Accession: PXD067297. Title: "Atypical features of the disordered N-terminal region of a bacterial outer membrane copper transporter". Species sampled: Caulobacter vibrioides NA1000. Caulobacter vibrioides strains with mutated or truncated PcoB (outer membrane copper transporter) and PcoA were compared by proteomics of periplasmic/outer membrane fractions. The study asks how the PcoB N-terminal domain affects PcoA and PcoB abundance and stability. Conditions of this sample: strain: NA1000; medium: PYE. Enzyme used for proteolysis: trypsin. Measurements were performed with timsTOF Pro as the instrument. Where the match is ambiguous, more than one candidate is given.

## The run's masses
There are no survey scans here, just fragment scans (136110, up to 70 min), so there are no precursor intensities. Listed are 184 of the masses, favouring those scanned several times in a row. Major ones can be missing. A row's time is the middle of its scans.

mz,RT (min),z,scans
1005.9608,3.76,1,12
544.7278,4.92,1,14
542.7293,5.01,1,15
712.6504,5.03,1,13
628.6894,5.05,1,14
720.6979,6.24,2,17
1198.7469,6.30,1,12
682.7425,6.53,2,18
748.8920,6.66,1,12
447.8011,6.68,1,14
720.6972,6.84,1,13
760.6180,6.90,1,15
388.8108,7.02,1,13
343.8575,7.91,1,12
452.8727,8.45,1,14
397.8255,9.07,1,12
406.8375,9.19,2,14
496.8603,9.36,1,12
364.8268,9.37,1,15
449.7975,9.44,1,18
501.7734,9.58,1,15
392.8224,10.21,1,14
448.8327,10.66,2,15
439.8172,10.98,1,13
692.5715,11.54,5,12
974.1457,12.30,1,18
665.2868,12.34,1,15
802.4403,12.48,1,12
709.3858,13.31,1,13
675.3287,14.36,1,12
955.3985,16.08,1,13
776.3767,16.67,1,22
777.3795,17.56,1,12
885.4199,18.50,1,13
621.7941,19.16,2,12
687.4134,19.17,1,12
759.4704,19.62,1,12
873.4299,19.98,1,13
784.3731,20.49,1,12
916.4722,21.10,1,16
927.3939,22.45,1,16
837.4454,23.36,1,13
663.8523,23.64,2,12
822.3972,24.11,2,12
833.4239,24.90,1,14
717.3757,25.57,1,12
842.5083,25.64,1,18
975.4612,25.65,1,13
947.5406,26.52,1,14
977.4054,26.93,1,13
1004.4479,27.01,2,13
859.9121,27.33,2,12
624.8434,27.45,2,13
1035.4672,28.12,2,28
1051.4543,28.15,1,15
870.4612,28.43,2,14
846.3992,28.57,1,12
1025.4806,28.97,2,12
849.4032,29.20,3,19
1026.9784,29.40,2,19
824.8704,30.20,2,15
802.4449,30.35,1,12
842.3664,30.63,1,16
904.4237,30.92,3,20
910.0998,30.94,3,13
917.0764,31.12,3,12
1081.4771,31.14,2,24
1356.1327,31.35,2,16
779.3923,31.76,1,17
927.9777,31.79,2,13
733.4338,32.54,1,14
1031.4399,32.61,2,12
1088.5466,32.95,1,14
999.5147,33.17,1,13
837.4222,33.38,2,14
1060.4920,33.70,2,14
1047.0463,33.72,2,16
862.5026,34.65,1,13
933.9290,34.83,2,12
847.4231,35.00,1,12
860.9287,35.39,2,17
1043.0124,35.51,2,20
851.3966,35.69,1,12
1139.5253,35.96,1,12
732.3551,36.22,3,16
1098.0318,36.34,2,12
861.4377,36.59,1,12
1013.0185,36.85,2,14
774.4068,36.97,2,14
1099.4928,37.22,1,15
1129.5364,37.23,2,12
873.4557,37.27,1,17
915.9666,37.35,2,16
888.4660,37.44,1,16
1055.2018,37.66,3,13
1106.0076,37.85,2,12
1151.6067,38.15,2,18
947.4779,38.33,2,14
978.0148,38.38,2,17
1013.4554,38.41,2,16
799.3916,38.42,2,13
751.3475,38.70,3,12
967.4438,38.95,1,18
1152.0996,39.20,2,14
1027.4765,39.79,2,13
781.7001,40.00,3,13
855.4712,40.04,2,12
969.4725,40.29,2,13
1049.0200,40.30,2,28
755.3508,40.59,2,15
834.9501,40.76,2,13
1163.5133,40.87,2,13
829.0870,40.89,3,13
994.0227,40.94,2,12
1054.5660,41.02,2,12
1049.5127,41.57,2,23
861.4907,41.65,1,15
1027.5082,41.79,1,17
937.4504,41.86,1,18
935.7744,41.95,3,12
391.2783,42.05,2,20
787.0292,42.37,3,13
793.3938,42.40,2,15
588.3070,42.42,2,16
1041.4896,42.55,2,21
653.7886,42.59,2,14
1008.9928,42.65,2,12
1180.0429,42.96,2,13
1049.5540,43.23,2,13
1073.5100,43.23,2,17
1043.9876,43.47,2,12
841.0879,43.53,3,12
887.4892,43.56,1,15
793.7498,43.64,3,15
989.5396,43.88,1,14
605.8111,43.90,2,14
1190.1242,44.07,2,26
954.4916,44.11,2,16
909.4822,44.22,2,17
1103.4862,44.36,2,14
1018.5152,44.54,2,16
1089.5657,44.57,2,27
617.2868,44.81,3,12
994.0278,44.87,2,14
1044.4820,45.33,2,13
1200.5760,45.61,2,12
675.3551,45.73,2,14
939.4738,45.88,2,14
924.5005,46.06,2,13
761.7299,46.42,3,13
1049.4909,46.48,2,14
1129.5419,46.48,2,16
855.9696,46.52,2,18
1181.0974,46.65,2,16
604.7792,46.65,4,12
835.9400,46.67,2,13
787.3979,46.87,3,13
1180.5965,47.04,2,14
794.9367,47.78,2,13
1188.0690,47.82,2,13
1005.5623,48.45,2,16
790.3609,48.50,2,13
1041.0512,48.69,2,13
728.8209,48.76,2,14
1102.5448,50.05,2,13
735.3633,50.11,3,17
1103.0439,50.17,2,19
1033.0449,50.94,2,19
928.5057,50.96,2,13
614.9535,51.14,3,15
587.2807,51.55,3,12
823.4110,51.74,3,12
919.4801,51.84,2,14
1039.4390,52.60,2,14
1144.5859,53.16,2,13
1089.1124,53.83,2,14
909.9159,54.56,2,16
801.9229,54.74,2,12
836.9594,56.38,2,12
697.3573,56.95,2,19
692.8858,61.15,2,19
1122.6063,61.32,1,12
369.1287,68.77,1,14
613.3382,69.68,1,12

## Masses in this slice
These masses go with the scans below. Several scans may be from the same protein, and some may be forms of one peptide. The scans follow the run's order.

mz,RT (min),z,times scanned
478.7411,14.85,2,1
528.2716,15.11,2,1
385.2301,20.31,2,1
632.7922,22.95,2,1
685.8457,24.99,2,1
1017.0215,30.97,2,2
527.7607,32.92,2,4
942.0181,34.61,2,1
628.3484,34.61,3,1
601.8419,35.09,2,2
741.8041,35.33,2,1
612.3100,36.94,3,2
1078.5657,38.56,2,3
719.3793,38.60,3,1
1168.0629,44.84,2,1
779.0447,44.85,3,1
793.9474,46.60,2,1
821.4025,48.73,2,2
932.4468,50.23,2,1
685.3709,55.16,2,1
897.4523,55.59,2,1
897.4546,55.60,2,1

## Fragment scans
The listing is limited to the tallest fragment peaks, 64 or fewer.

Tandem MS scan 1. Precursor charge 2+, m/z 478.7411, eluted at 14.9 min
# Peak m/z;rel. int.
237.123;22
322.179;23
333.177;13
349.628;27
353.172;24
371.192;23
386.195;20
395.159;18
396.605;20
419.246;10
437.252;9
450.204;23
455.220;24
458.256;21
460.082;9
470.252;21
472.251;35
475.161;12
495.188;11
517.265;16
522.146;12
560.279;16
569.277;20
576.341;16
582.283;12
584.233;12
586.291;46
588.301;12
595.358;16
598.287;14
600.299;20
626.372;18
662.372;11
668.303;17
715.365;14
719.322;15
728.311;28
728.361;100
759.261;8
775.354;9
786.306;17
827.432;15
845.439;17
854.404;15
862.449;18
Peak assignments: 472.251 -> y4+, 586.291 -> y5+ +N, 728.361 -> y7+ +AA, 827.432 -> y8+ +V, 371.192 -> b4+, 582.283 -> b6+ +NP, 455.220 -> y4-NH3+, 569.277 -> y5-NH3+
What it could be:
1. EVAANPAQ(deam)R: 0.95
Protein: Uncharacterized protein (CCNA_00519, A0A0H3C615)

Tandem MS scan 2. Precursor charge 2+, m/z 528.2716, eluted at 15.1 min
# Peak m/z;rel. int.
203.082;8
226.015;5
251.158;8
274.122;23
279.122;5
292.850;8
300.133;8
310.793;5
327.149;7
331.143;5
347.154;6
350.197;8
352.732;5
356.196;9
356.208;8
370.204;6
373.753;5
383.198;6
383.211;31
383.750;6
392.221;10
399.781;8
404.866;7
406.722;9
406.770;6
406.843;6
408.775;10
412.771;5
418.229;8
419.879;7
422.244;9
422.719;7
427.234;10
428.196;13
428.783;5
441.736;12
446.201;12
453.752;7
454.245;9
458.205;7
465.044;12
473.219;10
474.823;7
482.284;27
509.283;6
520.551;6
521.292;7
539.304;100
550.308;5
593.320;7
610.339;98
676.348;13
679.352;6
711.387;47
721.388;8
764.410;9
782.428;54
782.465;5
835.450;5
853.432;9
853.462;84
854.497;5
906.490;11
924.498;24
Peak assignments: 383.211 -> y3+ +AHR, 482.284 -> y4+ +V, 539.304 -> y5+ +G, 610.339 -> y6+ +A, 711.387 -> y7+ +T, 356.196 -> y7++, 782.428 -> y8+ +A, 853.462 -> y9+ +A, 427.234 -> y9++, 924.498 -> y10+ +A, 203.082 -> b2+ +MA, 274.122 -> b3+ +A, 446.201 -> b5+ +AT, 593.320 -> y6-NH3+, 764.410 -> y8-H2O+, 383.198 -> y8-NH3++, 835.450 -> y9-H2O+, 418.229 -> y9-H2O++, 906.490 -> y10-H2O+, 453.752 -> y10-H2O++, 454.245 -> y10-NH3++, 327.149 -> b4-H2O+, 428.196 -> b5-H2O+
What it could be:
1. MAAATAGVAHR: 0.99
Protein: Transcriptional regulator xylR (xylR, A0A0H3CCI6)

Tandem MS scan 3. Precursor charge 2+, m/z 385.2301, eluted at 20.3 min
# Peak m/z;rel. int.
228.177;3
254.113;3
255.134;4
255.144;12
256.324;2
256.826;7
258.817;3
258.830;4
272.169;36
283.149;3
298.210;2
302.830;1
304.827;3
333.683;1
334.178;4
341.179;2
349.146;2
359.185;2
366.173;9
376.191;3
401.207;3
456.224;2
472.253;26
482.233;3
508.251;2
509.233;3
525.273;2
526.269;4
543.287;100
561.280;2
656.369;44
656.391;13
Peak assignments: 272.169 -> y2+ +PR, 401.207 -> y3+ +E, 472.253 -> y4+ +A, 543.287 -> y5+ +A, 656.369 -> y6+ +L, 298.210 -> b3+ +LLA, 255.144 -> y2-NH3+, 525.273 -> y5-H2O+, 526.269 -> y5-NH3+
What it could be:
1. LLAAEPR: 0.99
Protein: Transcriptional regulator xylR (xylR, A0A0H3CCI6)

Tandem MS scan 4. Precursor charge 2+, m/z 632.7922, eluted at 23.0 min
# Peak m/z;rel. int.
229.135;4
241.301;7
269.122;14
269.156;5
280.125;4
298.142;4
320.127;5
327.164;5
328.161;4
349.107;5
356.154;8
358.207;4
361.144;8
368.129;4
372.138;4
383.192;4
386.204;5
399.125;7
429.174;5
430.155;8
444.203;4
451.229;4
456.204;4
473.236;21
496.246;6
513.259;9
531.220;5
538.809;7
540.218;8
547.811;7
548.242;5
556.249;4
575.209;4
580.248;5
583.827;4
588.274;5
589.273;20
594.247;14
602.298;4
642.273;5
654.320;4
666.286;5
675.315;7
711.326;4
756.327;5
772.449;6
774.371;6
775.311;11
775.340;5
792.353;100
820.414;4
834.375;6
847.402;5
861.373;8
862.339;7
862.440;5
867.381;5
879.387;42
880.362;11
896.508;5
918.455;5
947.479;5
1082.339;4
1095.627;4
Peak assignments: 594.247 -> y5+, 792.353 -> y7+ +PT, 879.387 -> y8+ +S, 386.204 -> b4+, 473.236 -> b5+ +S, 429.174 -> y4-H2O+, 430.155 -> y4-NH3+, 861.373 -> y8-H2O+, 269.122 -> b3-H2O+, 358.207 -> a4+, 588.274 -> PTFQN internal
What it could be:
1. ASQVSPTFQNGE: 0.70
Protein: Uncharacterized protein (CCNA_00519, A0A0H3C615), if the peptide is right

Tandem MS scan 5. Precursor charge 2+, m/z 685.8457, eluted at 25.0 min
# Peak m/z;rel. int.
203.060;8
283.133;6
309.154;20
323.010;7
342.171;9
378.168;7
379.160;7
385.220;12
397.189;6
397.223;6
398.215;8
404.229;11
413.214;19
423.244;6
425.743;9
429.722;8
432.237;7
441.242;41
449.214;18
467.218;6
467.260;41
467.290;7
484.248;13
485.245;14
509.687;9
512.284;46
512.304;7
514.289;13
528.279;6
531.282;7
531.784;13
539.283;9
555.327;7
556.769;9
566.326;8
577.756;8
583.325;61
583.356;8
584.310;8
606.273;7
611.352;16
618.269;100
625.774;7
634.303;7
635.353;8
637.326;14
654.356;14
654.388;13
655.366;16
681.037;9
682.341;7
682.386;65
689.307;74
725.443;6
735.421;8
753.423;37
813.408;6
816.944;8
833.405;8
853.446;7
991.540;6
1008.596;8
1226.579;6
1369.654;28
Peak assignments: 618.269 -> y7+, 689.307 -> y8+ +A, 342.171 -> b5+, 413.214 -> b6+ +A, 512.284 -> b7+ +V, 583.325 -> b8+ +A, 682.386 -> b9+ +V, 753.423 -> b10+ +A, 735.421 -> b10-H2O+, 385.220 -> a6+, 555.327 -> a8+, 654.388 -> a9+
What it could be:
1. AAGAAAVAVAPGTASAD: 0.90
Protein: Transcriptional regulator xylR (xylR, A0A0H3CCI6)

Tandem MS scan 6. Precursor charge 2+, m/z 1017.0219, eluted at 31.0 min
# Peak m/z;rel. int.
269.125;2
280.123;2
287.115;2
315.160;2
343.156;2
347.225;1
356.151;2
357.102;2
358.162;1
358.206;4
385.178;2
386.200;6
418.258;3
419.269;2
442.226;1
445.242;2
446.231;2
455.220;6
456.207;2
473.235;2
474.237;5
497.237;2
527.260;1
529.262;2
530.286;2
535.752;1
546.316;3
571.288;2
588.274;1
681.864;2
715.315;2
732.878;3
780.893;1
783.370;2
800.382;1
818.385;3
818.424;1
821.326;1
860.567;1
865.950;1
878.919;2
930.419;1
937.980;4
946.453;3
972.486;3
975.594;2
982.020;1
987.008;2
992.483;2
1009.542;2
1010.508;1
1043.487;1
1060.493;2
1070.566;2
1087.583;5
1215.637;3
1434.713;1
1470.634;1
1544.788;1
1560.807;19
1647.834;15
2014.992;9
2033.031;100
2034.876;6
Peak assignments: 347.225 -> y3+ +SLK, 418.258 -> y4+ +A, 546.316 -> y5+ +Q, 1087.583 -> y10+, 1215.637 -> y11+ +Q, 681.864 -> y12++ +F, 1560.807 -> y14+ +PT, 780.893 -> y14++, 1647.834 -> y15+ +S, 937.980 -> y17++ +QV, 386.200 -> b4+, 473.235 -> b5+ +S, 818.385 -> b8+ +PTF, 946.453 -> b9+ +Q, 1060.493 -> b10+ +N, 1070.566 -> y10-NH3+, 972.486 -> y18-H2O++, 269.125 -> b3-H2O+, 455.220 -> b5-H2O+, 456.207 -> b5-NH3+, 800.382 -> b8-H2O+, 1043.487 -> b10-NH3+, 358.206 -> a4+, 588.274 -> PTFQN internal
What it could be:
1. ASQVSPTFQNGEQIQASLK: 0.99
Protein: Uncharacterized protein (CCNA_00519, A0A0H3C615)

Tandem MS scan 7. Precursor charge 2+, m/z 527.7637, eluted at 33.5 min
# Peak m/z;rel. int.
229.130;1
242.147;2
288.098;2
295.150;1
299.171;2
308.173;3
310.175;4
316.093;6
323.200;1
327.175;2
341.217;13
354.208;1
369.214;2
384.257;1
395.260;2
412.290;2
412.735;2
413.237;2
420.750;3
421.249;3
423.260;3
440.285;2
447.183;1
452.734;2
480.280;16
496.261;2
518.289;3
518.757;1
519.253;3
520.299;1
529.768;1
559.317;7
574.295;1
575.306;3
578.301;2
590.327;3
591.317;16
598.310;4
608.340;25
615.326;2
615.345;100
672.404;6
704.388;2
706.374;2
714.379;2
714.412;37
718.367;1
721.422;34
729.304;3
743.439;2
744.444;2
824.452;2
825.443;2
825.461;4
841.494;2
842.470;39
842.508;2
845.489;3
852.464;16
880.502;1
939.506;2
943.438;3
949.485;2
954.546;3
Peak assignments: 310.175 -> y2+ +YK, 423.260 -> y3+ +L, 480.280 -> y4+ +G, 608.340 -> y5+ +Q, 721.422 -> y6+ +L, 852.464 -> y7+ +M, 591.317 -> y5-NH3+, 316.093 -> b3-H2O+, 518.757 -> p-H2O++, 519.253 -> p-NH3++, 299.171 -> LQG internal
What it could be:
1. DSMLQGLYK: 0.99
Protein: CheE protein (cheE, A0A0H3C6W4)
Probable co-eluting peptide: VLQVPTLER, 2+, precursor 527.81. Ions: 341.217 -> b3+, 440.285 -> b4+, 518.289 -> y4+, 615.345 -> y5+, 714.412 -> y6+, 842.470 -> y7+

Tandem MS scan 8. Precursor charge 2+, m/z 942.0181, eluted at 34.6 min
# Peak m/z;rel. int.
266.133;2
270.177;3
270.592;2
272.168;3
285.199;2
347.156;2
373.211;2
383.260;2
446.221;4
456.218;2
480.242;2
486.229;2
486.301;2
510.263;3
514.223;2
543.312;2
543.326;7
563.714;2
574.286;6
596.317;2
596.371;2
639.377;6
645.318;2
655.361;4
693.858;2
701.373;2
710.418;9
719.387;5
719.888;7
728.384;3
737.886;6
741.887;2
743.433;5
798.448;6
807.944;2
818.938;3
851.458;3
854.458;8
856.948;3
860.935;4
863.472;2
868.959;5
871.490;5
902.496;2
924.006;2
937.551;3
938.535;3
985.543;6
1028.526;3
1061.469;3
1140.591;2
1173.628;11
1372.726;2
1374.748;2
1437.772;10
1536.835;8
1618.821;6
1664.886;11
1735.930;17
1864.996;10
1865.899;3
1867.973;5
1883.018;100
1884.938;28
Peak assignments: 272.168 -> y2+ +PR, 373.211 -> y3+ +T, 486.301 -> y4+ +L, 543.326 -> y5+ +G, 743.433 -> y7+ +SL, 871.490 -> y8+ +Q, 985.543 -> y10+ +GG, 1173.628 -> y12+ +ST, 1372.726 -> y14+ +QA, 856.948 -> y17++ +VLQ, 270.177 -> b3+ +VAV, 383.260 -> b4+ +L, 639.377 -> b6+ +QQ, 710.418 -> b7+ +A, 1140.591 -> b12+, 854.458 -> y8-NH3+, 741.887 -> y15-H2O++, 1883.018 -> p+
What it could be:
1. VAVLQQASTGGQSLGLTPR: 0.99
Protein: Uncharacterized protein (CCNA_00519, A0A0H3C615)

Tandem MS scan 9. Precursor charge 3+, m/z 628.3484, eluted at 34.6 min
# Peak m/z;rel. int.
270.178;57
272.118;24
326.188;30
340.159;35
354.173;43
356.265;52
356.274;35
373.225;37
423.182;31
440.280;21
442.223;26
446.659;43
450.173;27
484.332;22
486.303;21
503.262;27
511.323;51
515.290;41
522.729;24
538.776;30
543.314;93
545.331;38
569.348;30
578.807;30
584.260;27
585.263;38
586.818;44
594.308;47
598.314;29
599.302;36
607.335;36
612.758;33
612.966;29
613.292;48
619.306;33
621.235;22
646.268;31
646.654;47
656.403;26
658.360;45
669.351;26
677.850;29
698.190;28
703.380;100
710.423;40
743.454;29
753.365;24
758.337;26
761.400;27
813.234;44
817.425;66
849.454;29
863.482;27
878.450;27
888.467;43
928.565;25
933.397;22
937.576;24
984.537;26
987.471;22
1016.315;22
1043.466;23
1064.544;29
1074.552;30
The same neutral mass as scan 8, at another charge and at about the same time. Recurring here: scan 8's b3+, b7+, y4+ and y5+.
Peak assignments: 373.225 -> y3+ +TPR, 486.303 -> y4+ +L, 543.314 -> y5+ +G, 656.403 -> y6+ +L, 743.454 -> y7+ +S, 270.178 -> b3+ +VAV, 511.323 -> b5+ +LQ, 710.423 -> b7+ +QA, 578.807 -> y12-NH3++, 677.850 -> y14-H2O++
What it could be:
1. VAVLQQASTGGQSLGLTPR: 0.90
Protein: Uncharacterized protein (CCNA_00519, A0A0H3C615)

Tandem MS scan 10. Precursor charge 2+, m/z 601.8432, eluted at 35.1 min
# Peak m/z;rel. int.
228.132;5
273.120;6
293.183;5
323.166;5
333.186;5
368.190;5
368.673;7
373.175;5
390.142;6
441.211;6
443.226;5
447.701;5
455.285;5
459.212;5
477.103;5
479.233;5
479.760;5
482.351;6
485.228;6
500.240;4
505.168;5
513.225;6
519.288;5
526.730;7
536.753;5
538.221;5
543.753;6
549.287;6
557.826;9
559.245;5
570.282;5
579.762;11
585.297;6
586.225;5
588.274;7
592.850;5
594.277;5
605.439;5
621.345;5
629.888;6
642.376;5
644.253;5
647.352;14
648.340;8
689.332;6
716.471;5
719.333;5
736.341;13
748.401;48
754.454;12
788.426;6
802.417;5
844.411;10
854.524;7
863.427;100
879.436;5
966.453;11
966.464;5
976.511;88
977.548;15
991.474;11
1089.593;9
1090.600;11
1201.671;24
Peak assignments: 647.352 -> y6+, 748.401 -> y7+ +T, 863.427 -> y8+ +D, 976.511 -> y9+ +I, 1089.593 -> y10+ +L, 455.285 -> b4+, 390.142 -> TGAC(cam) internal, 1090.600 -> y10+ 13C
What it could be:
1. ILIDTGAC(cam)VIK: 0.99
Protein: Uncharacterized protein (CCNA_00519, A0A0H3C615)

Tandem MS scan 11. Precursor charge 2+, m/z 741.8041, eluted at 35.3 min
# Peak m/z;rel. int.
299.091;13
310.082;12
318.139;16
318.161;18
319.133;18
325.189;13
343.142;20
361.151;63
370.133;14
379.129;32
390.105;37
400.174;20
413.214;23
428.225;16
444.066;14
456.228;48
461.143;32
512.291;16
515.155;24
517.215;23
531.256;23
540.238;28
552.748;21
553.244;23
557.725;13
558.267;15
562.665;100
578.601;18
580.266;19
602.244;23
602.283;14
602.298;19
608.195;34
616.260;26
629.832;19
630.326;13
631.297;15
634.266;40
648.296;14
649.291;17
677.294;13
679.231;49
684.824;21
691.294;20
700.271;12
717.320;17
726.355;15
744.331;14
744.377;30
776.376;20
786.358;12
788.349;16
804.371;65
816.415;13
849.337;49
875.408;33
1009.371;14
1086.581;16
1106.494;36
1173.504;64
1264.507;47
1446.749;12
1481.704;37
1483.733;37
Peak assignments: 379.129 -> y3+ +C(cam)AE, 608.195 -> y5+ +DN, 679.231 -> y6+ +A, 849.337 -> y8+ +GL, 1009.371 -> y9+ +C(cam), 361.151 -> b4+, 634.266 -> b6+ +LC(cam), 691.294 -> b7+ +G, 804.371 -> b8+ +L, 875.408 -> b9+ +A, 1264.507 -> b12+ +DNC(cam), 343.142 -> b4-H2O+, 456.228 -> b5-H2O+, 616.260 -> b6-H2O+, 786.358 -> b8-H2O+, 776.376 -> a8+, 390.105 -> DNC(cam) internal, 461.143 -> ADNC(cam) internal
What it could be:
1. AAMSLC(cam)GLADNC(cam)AE: 0.99
Protein: CheE protein (cheE, A0A0H3C6W4)

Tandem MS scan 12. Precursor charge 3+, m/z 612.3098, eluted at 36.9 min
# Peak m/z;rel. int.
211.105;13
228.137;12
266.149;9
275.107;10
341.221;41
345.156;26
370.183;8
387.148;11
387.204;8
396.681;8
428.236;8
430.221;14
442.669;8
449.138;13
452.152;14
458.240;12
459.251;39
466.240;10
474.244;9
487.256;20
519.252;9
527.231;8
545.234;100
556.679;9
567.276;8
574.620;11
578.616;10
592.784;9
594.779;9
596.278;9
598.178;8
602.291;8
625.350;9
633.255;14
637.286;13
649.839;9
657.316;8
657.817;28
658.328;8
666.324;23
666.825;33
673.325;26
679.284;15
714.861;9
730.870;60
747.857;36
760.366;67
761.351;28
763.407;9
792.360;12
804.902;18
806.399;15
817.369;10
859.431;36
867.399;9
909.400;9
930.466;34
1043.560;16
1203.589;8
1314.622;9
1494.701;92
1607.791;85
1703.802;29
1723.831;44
Peak assignments: 545.234 -> y4+, 673.325 -> y5+ +K, 760.366 -> y6+ +S, 859.431 -> y7+ +V, 430.221 -> y7++, 930.466 -> y8+ +A, 1043.560 -> y9+ +L, 1203.589 -> y10+ +C(cam), 602.291 -> y10++, 666.324 -> y11++ +Q, 1494.701 -> y12+ +Y, 747.857 -> y12++, 1607.791 -> y13+ +L, 574.620 -> y14+++ +N, 228.137 -> b2+ +LN, 341.221 -> b3+ +L, 792.360 -> b6+ +YQC(cam), 527.231 -> y4-H2O+, 1314.622 -> y11-NH3+, 657.316 -> y11-H2O++, 657.817 -> y11-NH3++, 1703.802 -> y14-H2O+, 211.105 -> b2-NH3+, 487.256 -> b4-NH3+, 666.825 -> y11++ 13C
What it could be:
1. LNLYQC(cam)LAVSKPHYE: 0.99
Protein: Uncharacterized protein (CCNA_00519, A0A0H3C615)

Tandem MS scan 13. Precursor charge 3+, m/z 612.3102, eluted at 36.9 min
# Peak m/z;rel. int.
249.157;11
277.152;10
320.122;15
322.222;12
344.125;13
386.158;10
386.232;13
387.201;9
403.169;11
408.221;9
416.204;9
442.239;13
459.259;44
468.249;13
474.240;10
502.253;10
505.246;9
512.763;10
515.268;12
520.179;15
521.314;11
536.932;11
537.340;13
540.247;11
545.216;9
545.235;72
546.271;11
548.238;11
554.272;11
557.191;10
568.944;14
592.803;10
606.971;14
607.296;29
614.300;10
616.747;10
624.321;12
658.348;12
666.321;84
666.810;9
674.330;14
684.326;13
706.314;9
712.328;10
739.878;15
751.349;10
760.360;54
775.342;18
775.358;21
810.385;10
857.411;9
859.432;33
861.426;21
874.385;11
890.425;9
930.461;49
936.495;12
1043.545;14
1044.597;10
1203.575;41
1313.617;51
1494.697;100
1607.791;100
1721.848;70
Same precursor as scan 12 and at about the same time. The peaks in common include that scan's y6+, y7+, y8+, y9+, y10+, y11++, y12+ and y13+.
Peak assignments: 545.235 -> y4+, 760.360 -> y6+ +SK, 859.432 -> y7+ +V, 930.461 -> y8+ +A, 1043.545 -> y9+ +L, 1203.575 -> y10+ +C(cam), 666.321 -> y11++ +Q, 1494.697 -> y12+ +Y, 1607.791 -> y13+ +L, 1721.848 -> y14+ +N, 861.426 -> y14++, 1313.617 -> y11-H2O+, 775.342 -> b6-NH3+, 249.157 -> LY-CO internal, 277.152 -> LY internal
What it could be:
1. LNLYQC(cam)LAVSKPHYE: 0.99
Protein: Uncharacterized protein (CCNA_00519, A0A0H3C615)

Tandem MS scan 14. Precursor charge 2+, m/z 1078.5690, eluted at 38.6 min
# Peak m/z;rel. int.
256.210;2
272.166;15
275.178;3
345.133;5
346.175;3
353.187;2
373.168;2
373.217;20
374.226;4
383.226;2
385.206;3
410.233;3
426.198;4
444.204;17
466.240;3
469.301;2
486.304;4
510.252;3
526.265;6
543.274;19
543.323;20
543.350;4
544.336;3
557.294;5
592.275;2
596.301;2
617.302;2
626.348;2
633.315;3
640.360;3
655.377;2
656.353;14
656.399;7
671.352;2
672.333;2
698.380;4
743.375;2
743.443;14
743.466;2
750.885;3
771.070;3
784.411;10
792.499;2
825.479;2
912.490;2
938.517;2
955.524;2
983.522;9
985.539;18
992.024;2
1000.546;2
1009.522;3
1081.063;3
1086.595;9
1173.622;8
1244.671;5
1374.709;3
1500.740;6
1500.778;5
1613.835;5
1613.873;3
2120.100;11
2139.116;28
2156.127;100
Relative to scan 9, this peptide measures about 273.10 Da heavier. Shared peaks include that scan's y3+, y4+, y5+, y6+ and y7+. Moved by the same mass: scan 9's b3+ to 543.274 (b6+ here), b5+ to 784.411 (b8+ here), b7+ to 983.522 (b10+ here).
Peak assignments: 373.217 -> y3+ +TPR, 486.304 -> y4+ +L, 543.323 -> y5+ +G, 656.399 -> y6+ +L, 743.443 -> y7+ +S, 985.539 -> y10+ +GGQ, 1086.595 -> y11+ +T, 1173.622 -> y12+ +S, 1244.671 -> y13+ +A, 1500.778 -> y15+ +QQ, 750.885 -> y15++, 1613.873 -> y16+ +L, 373.168 -> b4+, 444.204 -> b5+ +A, 543.274 -> b6+ +V, 656.353 -> b7+ +L, 784.411 -> b8+ +Q, 912.490 -> b9+ +Q, 983.522 -> b10+ +A, 1500.740 -> b16+, 1613.835 -> b17+ +L, 426.198 -> b5-H2O+, 955.524 -> a10+, 2156.127 -> p+, 385.206 -> DVAV internal
What it could be:
1. SADVAVLQQASTGGQSLGLTPR: 0.99
Protein: Uncharacterized protein (CCNA_00519, A0A0H3C615)

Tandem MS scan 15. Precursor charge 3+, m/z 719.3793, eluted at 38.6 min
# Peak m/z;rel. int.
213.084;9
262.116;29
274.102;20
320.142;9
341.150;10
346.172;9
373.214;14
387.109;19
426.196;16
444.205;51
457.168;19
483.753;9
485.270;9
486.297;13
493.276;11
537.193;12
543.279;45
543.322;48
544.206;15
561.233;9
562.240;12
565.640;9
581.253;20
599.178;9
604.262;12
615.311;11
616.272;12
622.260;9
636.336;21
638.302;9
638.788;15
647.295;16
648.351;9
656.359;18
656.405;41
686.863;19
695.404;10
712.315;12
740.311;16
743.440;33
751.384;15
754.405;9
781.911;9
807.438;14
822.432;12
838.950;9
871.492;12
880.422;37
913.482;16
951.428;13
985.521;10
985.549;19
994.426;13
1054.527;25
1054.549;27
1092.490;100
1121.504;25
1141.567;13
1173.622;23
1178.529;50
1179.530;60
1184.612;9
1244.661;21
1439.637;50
Same neutral mass as scan 14, at another charge and at about the same time. Recurring here: scan 14's y3+, y4+, y5+, y6+, y7+, y10+, y12+ and y13+.
Peak assignments: 373.214 -> y3+ +TPR, 486.297 -> y4+ +L, 543.322 -> y5+ +G, 656.405 -> y6+ +L, 743.440 -> y7+ +S, 871.492 -> y8+ +Q, 985.549 -> y10+ +GG, 493.276 -> y10++, 1173.622 -> y12+ +ST, 1244.661 -> y13+ +A, 686.863 -> y14++ +Q, 807.438 -> y16++ +LQ, 274.102 -> b3+ +SAD, 444.205 -> b5+ +VA, 543.279 -> b6+ +V, 656.359 -> b7+ +L, 426.196 -> b5-H2O+
What it could be:
1. SADVAVLQQASTGGQSLGLTPR: 0.99
Protein: Uncharacterized protein (CCNA_00519, A0A0H3C615)

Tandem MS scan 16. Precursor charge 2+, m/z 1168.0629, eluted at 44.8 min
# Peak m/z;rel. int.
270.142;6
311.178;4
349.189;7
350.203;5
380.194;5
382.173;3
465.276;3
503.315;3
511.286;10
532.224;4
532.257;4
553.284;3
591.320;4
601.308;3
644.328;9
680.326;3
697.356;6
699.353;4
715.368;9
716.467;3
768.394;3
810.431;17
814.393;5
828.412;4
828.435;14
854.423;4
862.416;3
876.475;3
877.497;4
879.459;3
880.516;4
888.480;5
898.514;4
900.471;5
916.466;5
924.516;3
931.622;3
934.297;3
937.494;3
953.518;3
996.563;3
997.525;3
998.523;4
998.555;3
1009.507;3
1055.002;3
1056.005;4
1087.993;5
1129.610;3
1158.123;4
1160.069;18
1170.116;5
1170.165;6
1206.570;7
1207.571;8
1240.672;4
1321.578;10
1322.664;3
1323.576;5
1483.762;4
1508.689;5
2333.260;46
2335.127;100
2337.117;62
Peak assignments: 349.189 -> y3+ +MAK, 1206.570 -> y11+, 1321.578 -> y12+ +D, 644.328 -> b6+, 715.368 -> b7+ +A, 828.435 -> b8+ +L, 511.286 -> b5-H2O+, 697.356 -> b7-H2O+, 810.431 -> b8-H2O+, 997.525 -> b10-NH3+, 2335.127 -> p+, 998.523 -> b10-NH3+ 13C, 1207.571 -> y11+ 13C
What it could be:
1. NLTSIDALSVDPATNSC(cam)LNMAK: 0.80
Protein: Uncharacterized protein (CCNA_00519, A0A0H3C615), if the peptide is right

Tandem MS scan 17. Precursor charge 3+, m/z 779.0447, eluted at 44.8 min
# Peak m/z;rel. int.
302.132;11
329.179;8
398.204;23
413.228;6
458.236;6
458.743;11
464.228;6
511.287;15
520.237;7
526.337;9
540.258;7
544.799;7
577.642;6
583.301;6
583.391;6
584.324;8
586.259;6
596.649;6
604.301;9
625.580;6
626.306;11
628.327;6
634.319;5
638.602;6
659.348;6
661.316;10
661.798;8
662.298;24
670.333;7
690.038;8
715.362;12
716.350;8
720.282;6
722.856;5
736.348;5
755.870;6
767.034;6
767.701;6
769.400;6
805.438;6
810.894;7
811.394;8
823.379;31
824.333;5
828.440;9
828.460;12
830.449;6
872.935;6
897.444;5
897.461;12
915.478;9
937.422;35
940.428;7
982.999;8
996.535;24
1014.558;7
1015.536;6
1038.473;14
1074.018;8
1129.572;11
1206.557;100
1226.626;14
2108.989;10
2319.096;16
Peak assignments: 736.348 -> y6+, 823.379 -> y7+ +S, 937.422 -> y8+ +N, 1038.473 -> y9+ +T, 1206.557 -> y11+ +PA, 810.894 -> y15++, 329.179 -> b3+ +NLT, 715.362 -> b7+, 828.440 -> b8+ +L, 915.478 -> b9+ +S, 1129.572 -> b11+ +VD, 1226.626 -> b12+ +P, 398.204 -> b4-H2O+, 511.287 -> b5-H2O+, 897.461 -> b9-H2O+, 996.535 -> b10-H2O+, 302.132 -> SVD internal, 811.394 -> y15++ 13C
What it could be:
1. NLTSIDALSVDPATNSC(cam)LNMAK: 0.99
Protein: Uncharacterized protein (CCNA_00519, A0A0H3C615)

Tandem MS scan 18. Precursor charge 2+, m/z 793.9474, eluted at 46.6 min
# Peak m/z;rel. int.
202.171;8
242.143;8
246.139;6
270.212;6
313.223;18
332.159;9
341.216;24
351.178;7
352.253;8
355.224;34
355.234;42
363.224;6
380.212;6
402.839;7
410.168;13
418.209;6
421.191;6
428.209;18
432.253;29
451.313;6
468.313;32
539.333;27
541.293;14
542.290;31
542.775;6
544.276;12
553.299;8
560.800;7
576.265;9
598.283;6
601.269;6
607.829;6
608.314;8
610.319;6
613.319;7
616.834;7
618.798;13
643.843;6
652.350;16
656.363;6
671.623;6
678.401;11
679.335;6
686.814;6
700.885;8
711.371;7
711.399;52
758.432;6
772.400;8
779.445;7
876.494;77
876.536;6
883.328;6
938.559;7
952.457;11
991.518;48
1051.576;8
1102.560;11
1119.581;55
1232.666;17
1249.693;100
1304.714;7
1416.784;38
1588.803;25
Peak assignments: 432.253 -> y4+, 678.401 -> y6+ +FV, 779.445 -> y7+ +T, 876.494 -> y8+ +P, 991.518 -> y9+ +D, 1119.581 -> y10+ +Q, 1232.666 -> y11+ +L, 616.834 -> y11++, 652.350 -> y12++ +A, 1416.784 -> y13+ +L, 758.432 -> y14++ +V, 355.234 -> b4+, 468.313 -> b5+ +L, 711.399 -> b7+ +QD, 1102.560 -> y10-NH3+, 607.829 -> y11-H2O++, 608.314 -> y11-NH3++, 643.843 -> y12-NH3++
What it could be:
1. AVLALQDPTFVASVR: 0.99
Protein: Uncharacterized protein (CCNA_00519, A0A0H3C615)

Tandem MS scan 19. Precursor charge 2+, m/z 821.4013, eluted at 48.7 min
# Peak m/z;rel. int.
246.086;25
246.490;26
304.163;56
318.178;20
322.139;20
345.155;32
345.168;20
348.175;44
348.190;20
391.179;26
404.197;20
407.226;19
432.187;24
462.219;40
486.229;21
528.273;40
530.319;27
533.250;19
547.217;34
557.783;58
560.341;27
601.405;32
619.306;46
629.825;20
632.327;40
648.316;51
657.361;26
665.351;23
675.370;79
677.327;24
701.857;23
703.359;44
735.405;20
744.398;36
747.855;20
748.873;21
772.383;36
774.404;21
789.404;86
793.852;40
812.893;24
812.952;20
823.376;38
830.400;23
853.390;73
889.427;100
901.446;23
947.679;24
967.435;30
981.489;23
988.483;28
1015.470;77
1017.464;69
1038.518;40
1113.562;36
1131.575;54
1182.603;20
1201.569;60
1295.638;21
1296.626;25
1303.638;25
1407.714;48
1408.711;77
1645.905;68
Peak assignments: 348.175 -> y3+ +LSE, 853.390 -> y8+, 967.435 -> y9+ +N, 560.341 -> b5+, 675.370 -> b6+ +D, 789.404 -> b7+ +N, 1131.575 -> b11+, 1407.714 -> b13+ +YL, 657.361 -> b6-H2O+, 772.383 -> b7-NH3+, 1113.562 -> b11-H2O+, 812.893 -> p-NH3++, 322.139 -> TGY internal, 619.306 -> PSTGYL internal, 1408.711 -> b13+ 13C
What it could be:
1. IGLLYDNPSTGYLSE: 0.90
Protein: Transcriptional regulator xylR (xylR, A0A0H3CCI6)

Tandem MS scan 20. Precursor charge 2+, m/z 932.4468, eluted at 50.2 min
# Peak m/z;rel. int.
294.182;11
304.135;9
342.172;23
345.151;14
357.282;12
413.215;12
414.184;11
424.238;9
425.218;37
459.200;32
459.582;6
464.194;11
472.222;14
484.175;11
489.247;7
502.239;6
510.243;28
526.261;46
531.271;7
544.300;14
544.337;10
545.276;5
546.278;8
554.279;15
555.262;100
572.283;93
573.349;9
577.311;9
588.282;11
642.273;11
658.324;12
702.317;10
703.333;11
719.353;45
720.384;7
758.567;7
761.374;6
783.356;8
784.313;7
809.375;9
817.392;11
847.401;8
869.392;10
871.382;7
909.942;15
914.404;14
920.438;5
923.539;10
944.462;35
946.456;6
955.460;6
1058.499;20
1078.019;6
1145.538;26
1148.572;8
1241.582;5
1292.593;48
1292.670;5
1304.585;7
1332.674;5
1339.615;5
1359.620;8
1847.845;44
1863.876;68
Peak assignments: 294.182 -> y2+ +FK, 425.218 -> y3+ +M, 526.261 -> y4+ +T, 847.401 -> y7+ +SYA, 944.462 -> y8+ +P, 1058.499 -> y9+ +N, 1145.538 -> y10+ +S, 1292.593 -> y11+ +F, 703.333 -> y12++ +I, 817.392 -> y14++ +NN, 459.200 -> b4+, 572.283 -> b5+ +I, 719.353 -> b6+ +F, 920.438 -> b8+ +SN, 554.279 -> b5-H2O+, 555.262 -> b5-NH3+, 702.317 -> b6-NH3+, 1863.876 -> p+, 304.135 -> ATM internal, 489.247 -> NNIF internal
What it could be:
1. MVNNIFSNPSYATMFK: 0.99
Protein: Uncharacterized protein (CCNA_00519, A0A0H3C615)

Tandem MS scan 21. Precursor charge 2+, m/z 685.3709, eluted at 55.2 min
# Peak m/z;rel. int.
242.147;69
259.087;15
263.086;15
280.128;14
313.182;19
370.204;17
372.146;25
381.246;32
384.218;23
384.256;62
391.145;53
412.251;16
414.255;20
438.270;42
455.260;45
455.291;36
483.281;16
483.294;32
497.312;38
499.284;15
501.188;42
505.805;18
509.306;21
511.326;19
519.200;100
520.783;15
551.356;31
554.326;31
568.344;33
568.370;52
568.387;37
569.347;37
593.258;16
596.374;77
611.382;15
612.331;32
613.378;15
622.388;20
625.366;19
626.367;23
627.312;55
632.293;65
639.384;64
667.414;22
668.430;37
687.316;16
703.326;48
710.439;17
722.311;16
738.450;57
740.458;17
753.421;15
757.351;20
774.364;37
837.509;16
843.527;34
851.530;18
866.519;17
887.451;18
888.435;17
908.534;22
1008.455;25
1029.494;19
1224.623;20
Peak assignments: 263.086 -> y2+ +DE, 391.145 -> y4+ +AG, 519.200 -> y6+ +GA, 632.293 -> y7+ +L, 703.326 -> y8+ +A, 774.364 -> y9+ +A, 887.451 -> y10+ +L, 242.147 -> b3+ +GLA, 412.251 -> b5+ +VA, 483.294 -> b6+ +A, 596.374 -> b7+ +L, 667.414 -> b8+ +A, 738.450 -> b9+ +A, 851.530 -> b10+ +L, 501.188 -> y6-H2O+
What it could be:
1. GLAVAALAALGAAGDE: 0.99
Protein: Uncharacterized protein (CCNA_00519, A0A0H3C615)

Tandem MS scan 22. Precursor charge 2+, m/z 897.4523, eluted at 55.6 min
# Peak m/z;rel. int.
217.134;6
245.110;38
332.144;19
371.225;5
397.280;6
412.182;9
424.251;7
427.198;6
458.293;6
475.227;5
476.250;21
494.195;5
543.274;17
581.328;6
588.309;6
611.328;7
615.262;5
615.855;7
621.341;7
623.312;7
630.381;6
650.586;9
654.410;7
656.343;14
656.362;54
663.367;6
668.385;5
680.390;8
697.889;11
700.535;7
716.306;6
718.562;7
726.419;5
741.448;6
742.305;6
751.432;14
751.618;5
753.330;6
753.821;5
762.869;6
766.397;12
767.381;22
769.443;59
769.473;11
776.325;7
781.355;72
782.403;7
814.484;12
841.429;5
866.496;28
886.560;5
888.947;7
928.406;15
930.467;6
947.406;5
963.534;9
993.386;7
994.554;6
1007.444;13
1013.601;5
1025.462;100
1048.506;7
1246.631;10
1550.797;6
Peak assignments: 245.110 -> y2+ +PE, 332.144 -> y3+ +S, 928.406 -> y8+, 1025.462 -> y9+ +P, 543.274 -> b6+, 656.362 -> b7+ +I, 769.443 -> b8+ +L, 866.496 -> b9+ +P, 963.534 -> b10+ +P, 716.306 -> y6-H2O+, 1007.444 -> y9-H2O+, 412.182 -> b5-H2O+, 751.432 -> b8-H2O+, 741.448 -> a8+, 888.947 -> p-NH3++, 397.280 -> GLIL internal
What it could be:
1. TGVDGLILPPPLC(cam)ESPE: 0.90
Protein: Transcriptional regulator xylR (xylR, A0A0H3CCI6)

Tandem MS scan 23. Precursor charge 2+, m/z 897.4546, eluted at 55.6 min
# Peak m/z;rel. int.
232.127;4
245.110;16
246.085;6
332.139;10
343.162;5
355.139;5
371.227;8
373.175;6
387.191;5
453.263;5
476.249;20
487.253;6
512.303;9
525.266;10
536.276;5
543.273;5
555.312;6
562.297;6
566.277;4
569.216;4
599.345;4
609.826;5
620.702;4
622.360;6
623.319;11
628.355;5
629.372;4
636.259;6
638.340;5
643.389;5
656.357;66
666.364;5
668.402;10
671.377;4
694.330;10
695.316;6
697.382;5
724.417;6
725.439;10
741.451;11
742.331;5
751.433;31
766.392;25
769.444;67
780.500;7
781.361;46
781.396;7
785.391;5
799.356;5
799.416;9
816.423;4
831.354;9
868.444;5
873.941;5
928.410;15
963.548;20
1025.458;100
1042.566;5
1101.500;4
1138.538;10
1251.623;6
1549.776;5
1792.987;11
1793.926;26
The same precursor as scan 22 and at about the same time. The peaks in common include that scan's b6+, b7+, b8+, b10+, y2+, y8+ and y9+.
Peak assignments: 245.110 -> y2+ +PE, 831.354 -> y7+, 928.410 -> y8+ +P, 1025.458 -> y9+ +P, 1138.538 -> y10+ +L, 1251.623 -> y11+ +I, 373.175 -> b4+, 543.273 -> b6+ +GL, 656.357 -> b7+ +I, 769.444 -> b8+ +L, 963.548 -> b10+ +PP, 1549.776 -> b15+, 525.266 -> b6-H2O+, 638.340 -> b7-H2O+, 751.433 -> b8-H2O+, 741.451 -> a8+
What it could be:
1. TGVDGLILPPPLC(cam)ESPE: 0.90
Protein: Transcriptional regulator xylR (xylR, A0A0H3CCI6)

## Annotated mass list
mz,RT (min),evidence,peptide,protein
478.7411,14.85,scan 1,EVAANPAQ(deam)R,Uncharacterized protein (A0A0H3C615)
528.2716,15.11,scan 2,MAAATAGVAHR,xylR
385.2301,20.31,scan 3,LLAAEPR,xylR
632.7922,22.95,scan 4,ASQVSPTFQNGE (uncertain),"Uncharacterized protein (A0A0H3C615), if the peptide is right"
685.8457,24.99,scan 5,AAGAAAVAVAPGTASAD,xylR
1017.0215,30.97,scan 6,ASQVSPTFQNGEQIQASLK,Uncharacterized protein (A0A0H3C615)
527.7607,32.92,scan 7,DSMLQGLYK,cheE
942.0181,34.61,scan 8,VAVLQQASTGGQSLGLTPR,Uncharacterized protein (A0A0H3C615)
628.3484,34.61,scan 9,VAVLQQASTGGQSLGLTPR,Uncharacterized protein (A0A0H3C615)
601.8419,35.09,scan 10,ILIDTGAC(cam)VIK,Uncharacterized protein (A0A0H3C615)
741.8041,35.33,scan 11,AAMSLC(cam)GLADNC(cam)AE,cheE
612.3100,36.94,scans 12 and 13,LNLYQC(cam)LAVSKPHYE,Uncharacterized protein (A0A0H3C615)
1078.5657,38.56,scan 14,SADVAVLQQASTGGQSLGLTPR,Uncharacterized protein (A0A0H3C615)
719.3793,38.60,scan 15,SADVAVLQQASTGGQSLGLTPR,Uncharacterized protein (A0A0H3C615)
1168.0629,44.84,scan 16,NLTSIDALSVDPATNSC(cam)LNMAK (uncertain),"Uncharacterized protein (A0A0H3C615), if the peptide is right"
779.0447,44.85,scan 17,NLTSIDALSVDPATNSC(cam)LNMAK,Uncharacterized protein (A0A0H3C615)
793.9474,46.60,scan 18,AVLALQDPTFVASVR,Uncharacterized protein (A0A0H3C615)
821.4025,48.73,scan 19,IGLLYDNPSTGYLSE,xylR
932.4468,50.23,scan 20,MVNNIFSNPSYATMFK,Uncharacterized protein (A0A0H3C615)
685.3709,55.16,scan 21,GLAVAALAALGAAGDE,Uncharacterized protein (A0A0H3C615)
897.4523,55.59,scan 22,TGVDGLILPPPLC(cam)ESPE,xylR
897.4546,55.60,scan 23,TGVDGLILPPPLC(cam)ESPE,xylR

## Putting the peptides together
- Scans 1, 6, 8, 9, 10, 12, 13, 14, 15, 17, 18, 20 and 21: 10 peptides of Uncharacterized protein (CCNA_00519, A0A0H3C615). These scans cover residues 66-84, 103-126, 129-144, 210-231, 244-296 and 305-315 of its 358 residues. Scans 4 and 16 may belong here too.
- Scans 2, 3, 5, 19, 22 and 23: 5 peptides of Transcriptional regulator xylR (xylR, A0A0H3CCI6). These scans cover residues 76-90, 127-143, 150-166, 245-251 and 262-272 of its 351 residues.
- Scans 7 and 11: 2 peptides of CheE protein (cheE, A0A0H3C6W4). These scans cover residues 94-107 and 139-147 of its 156 residues.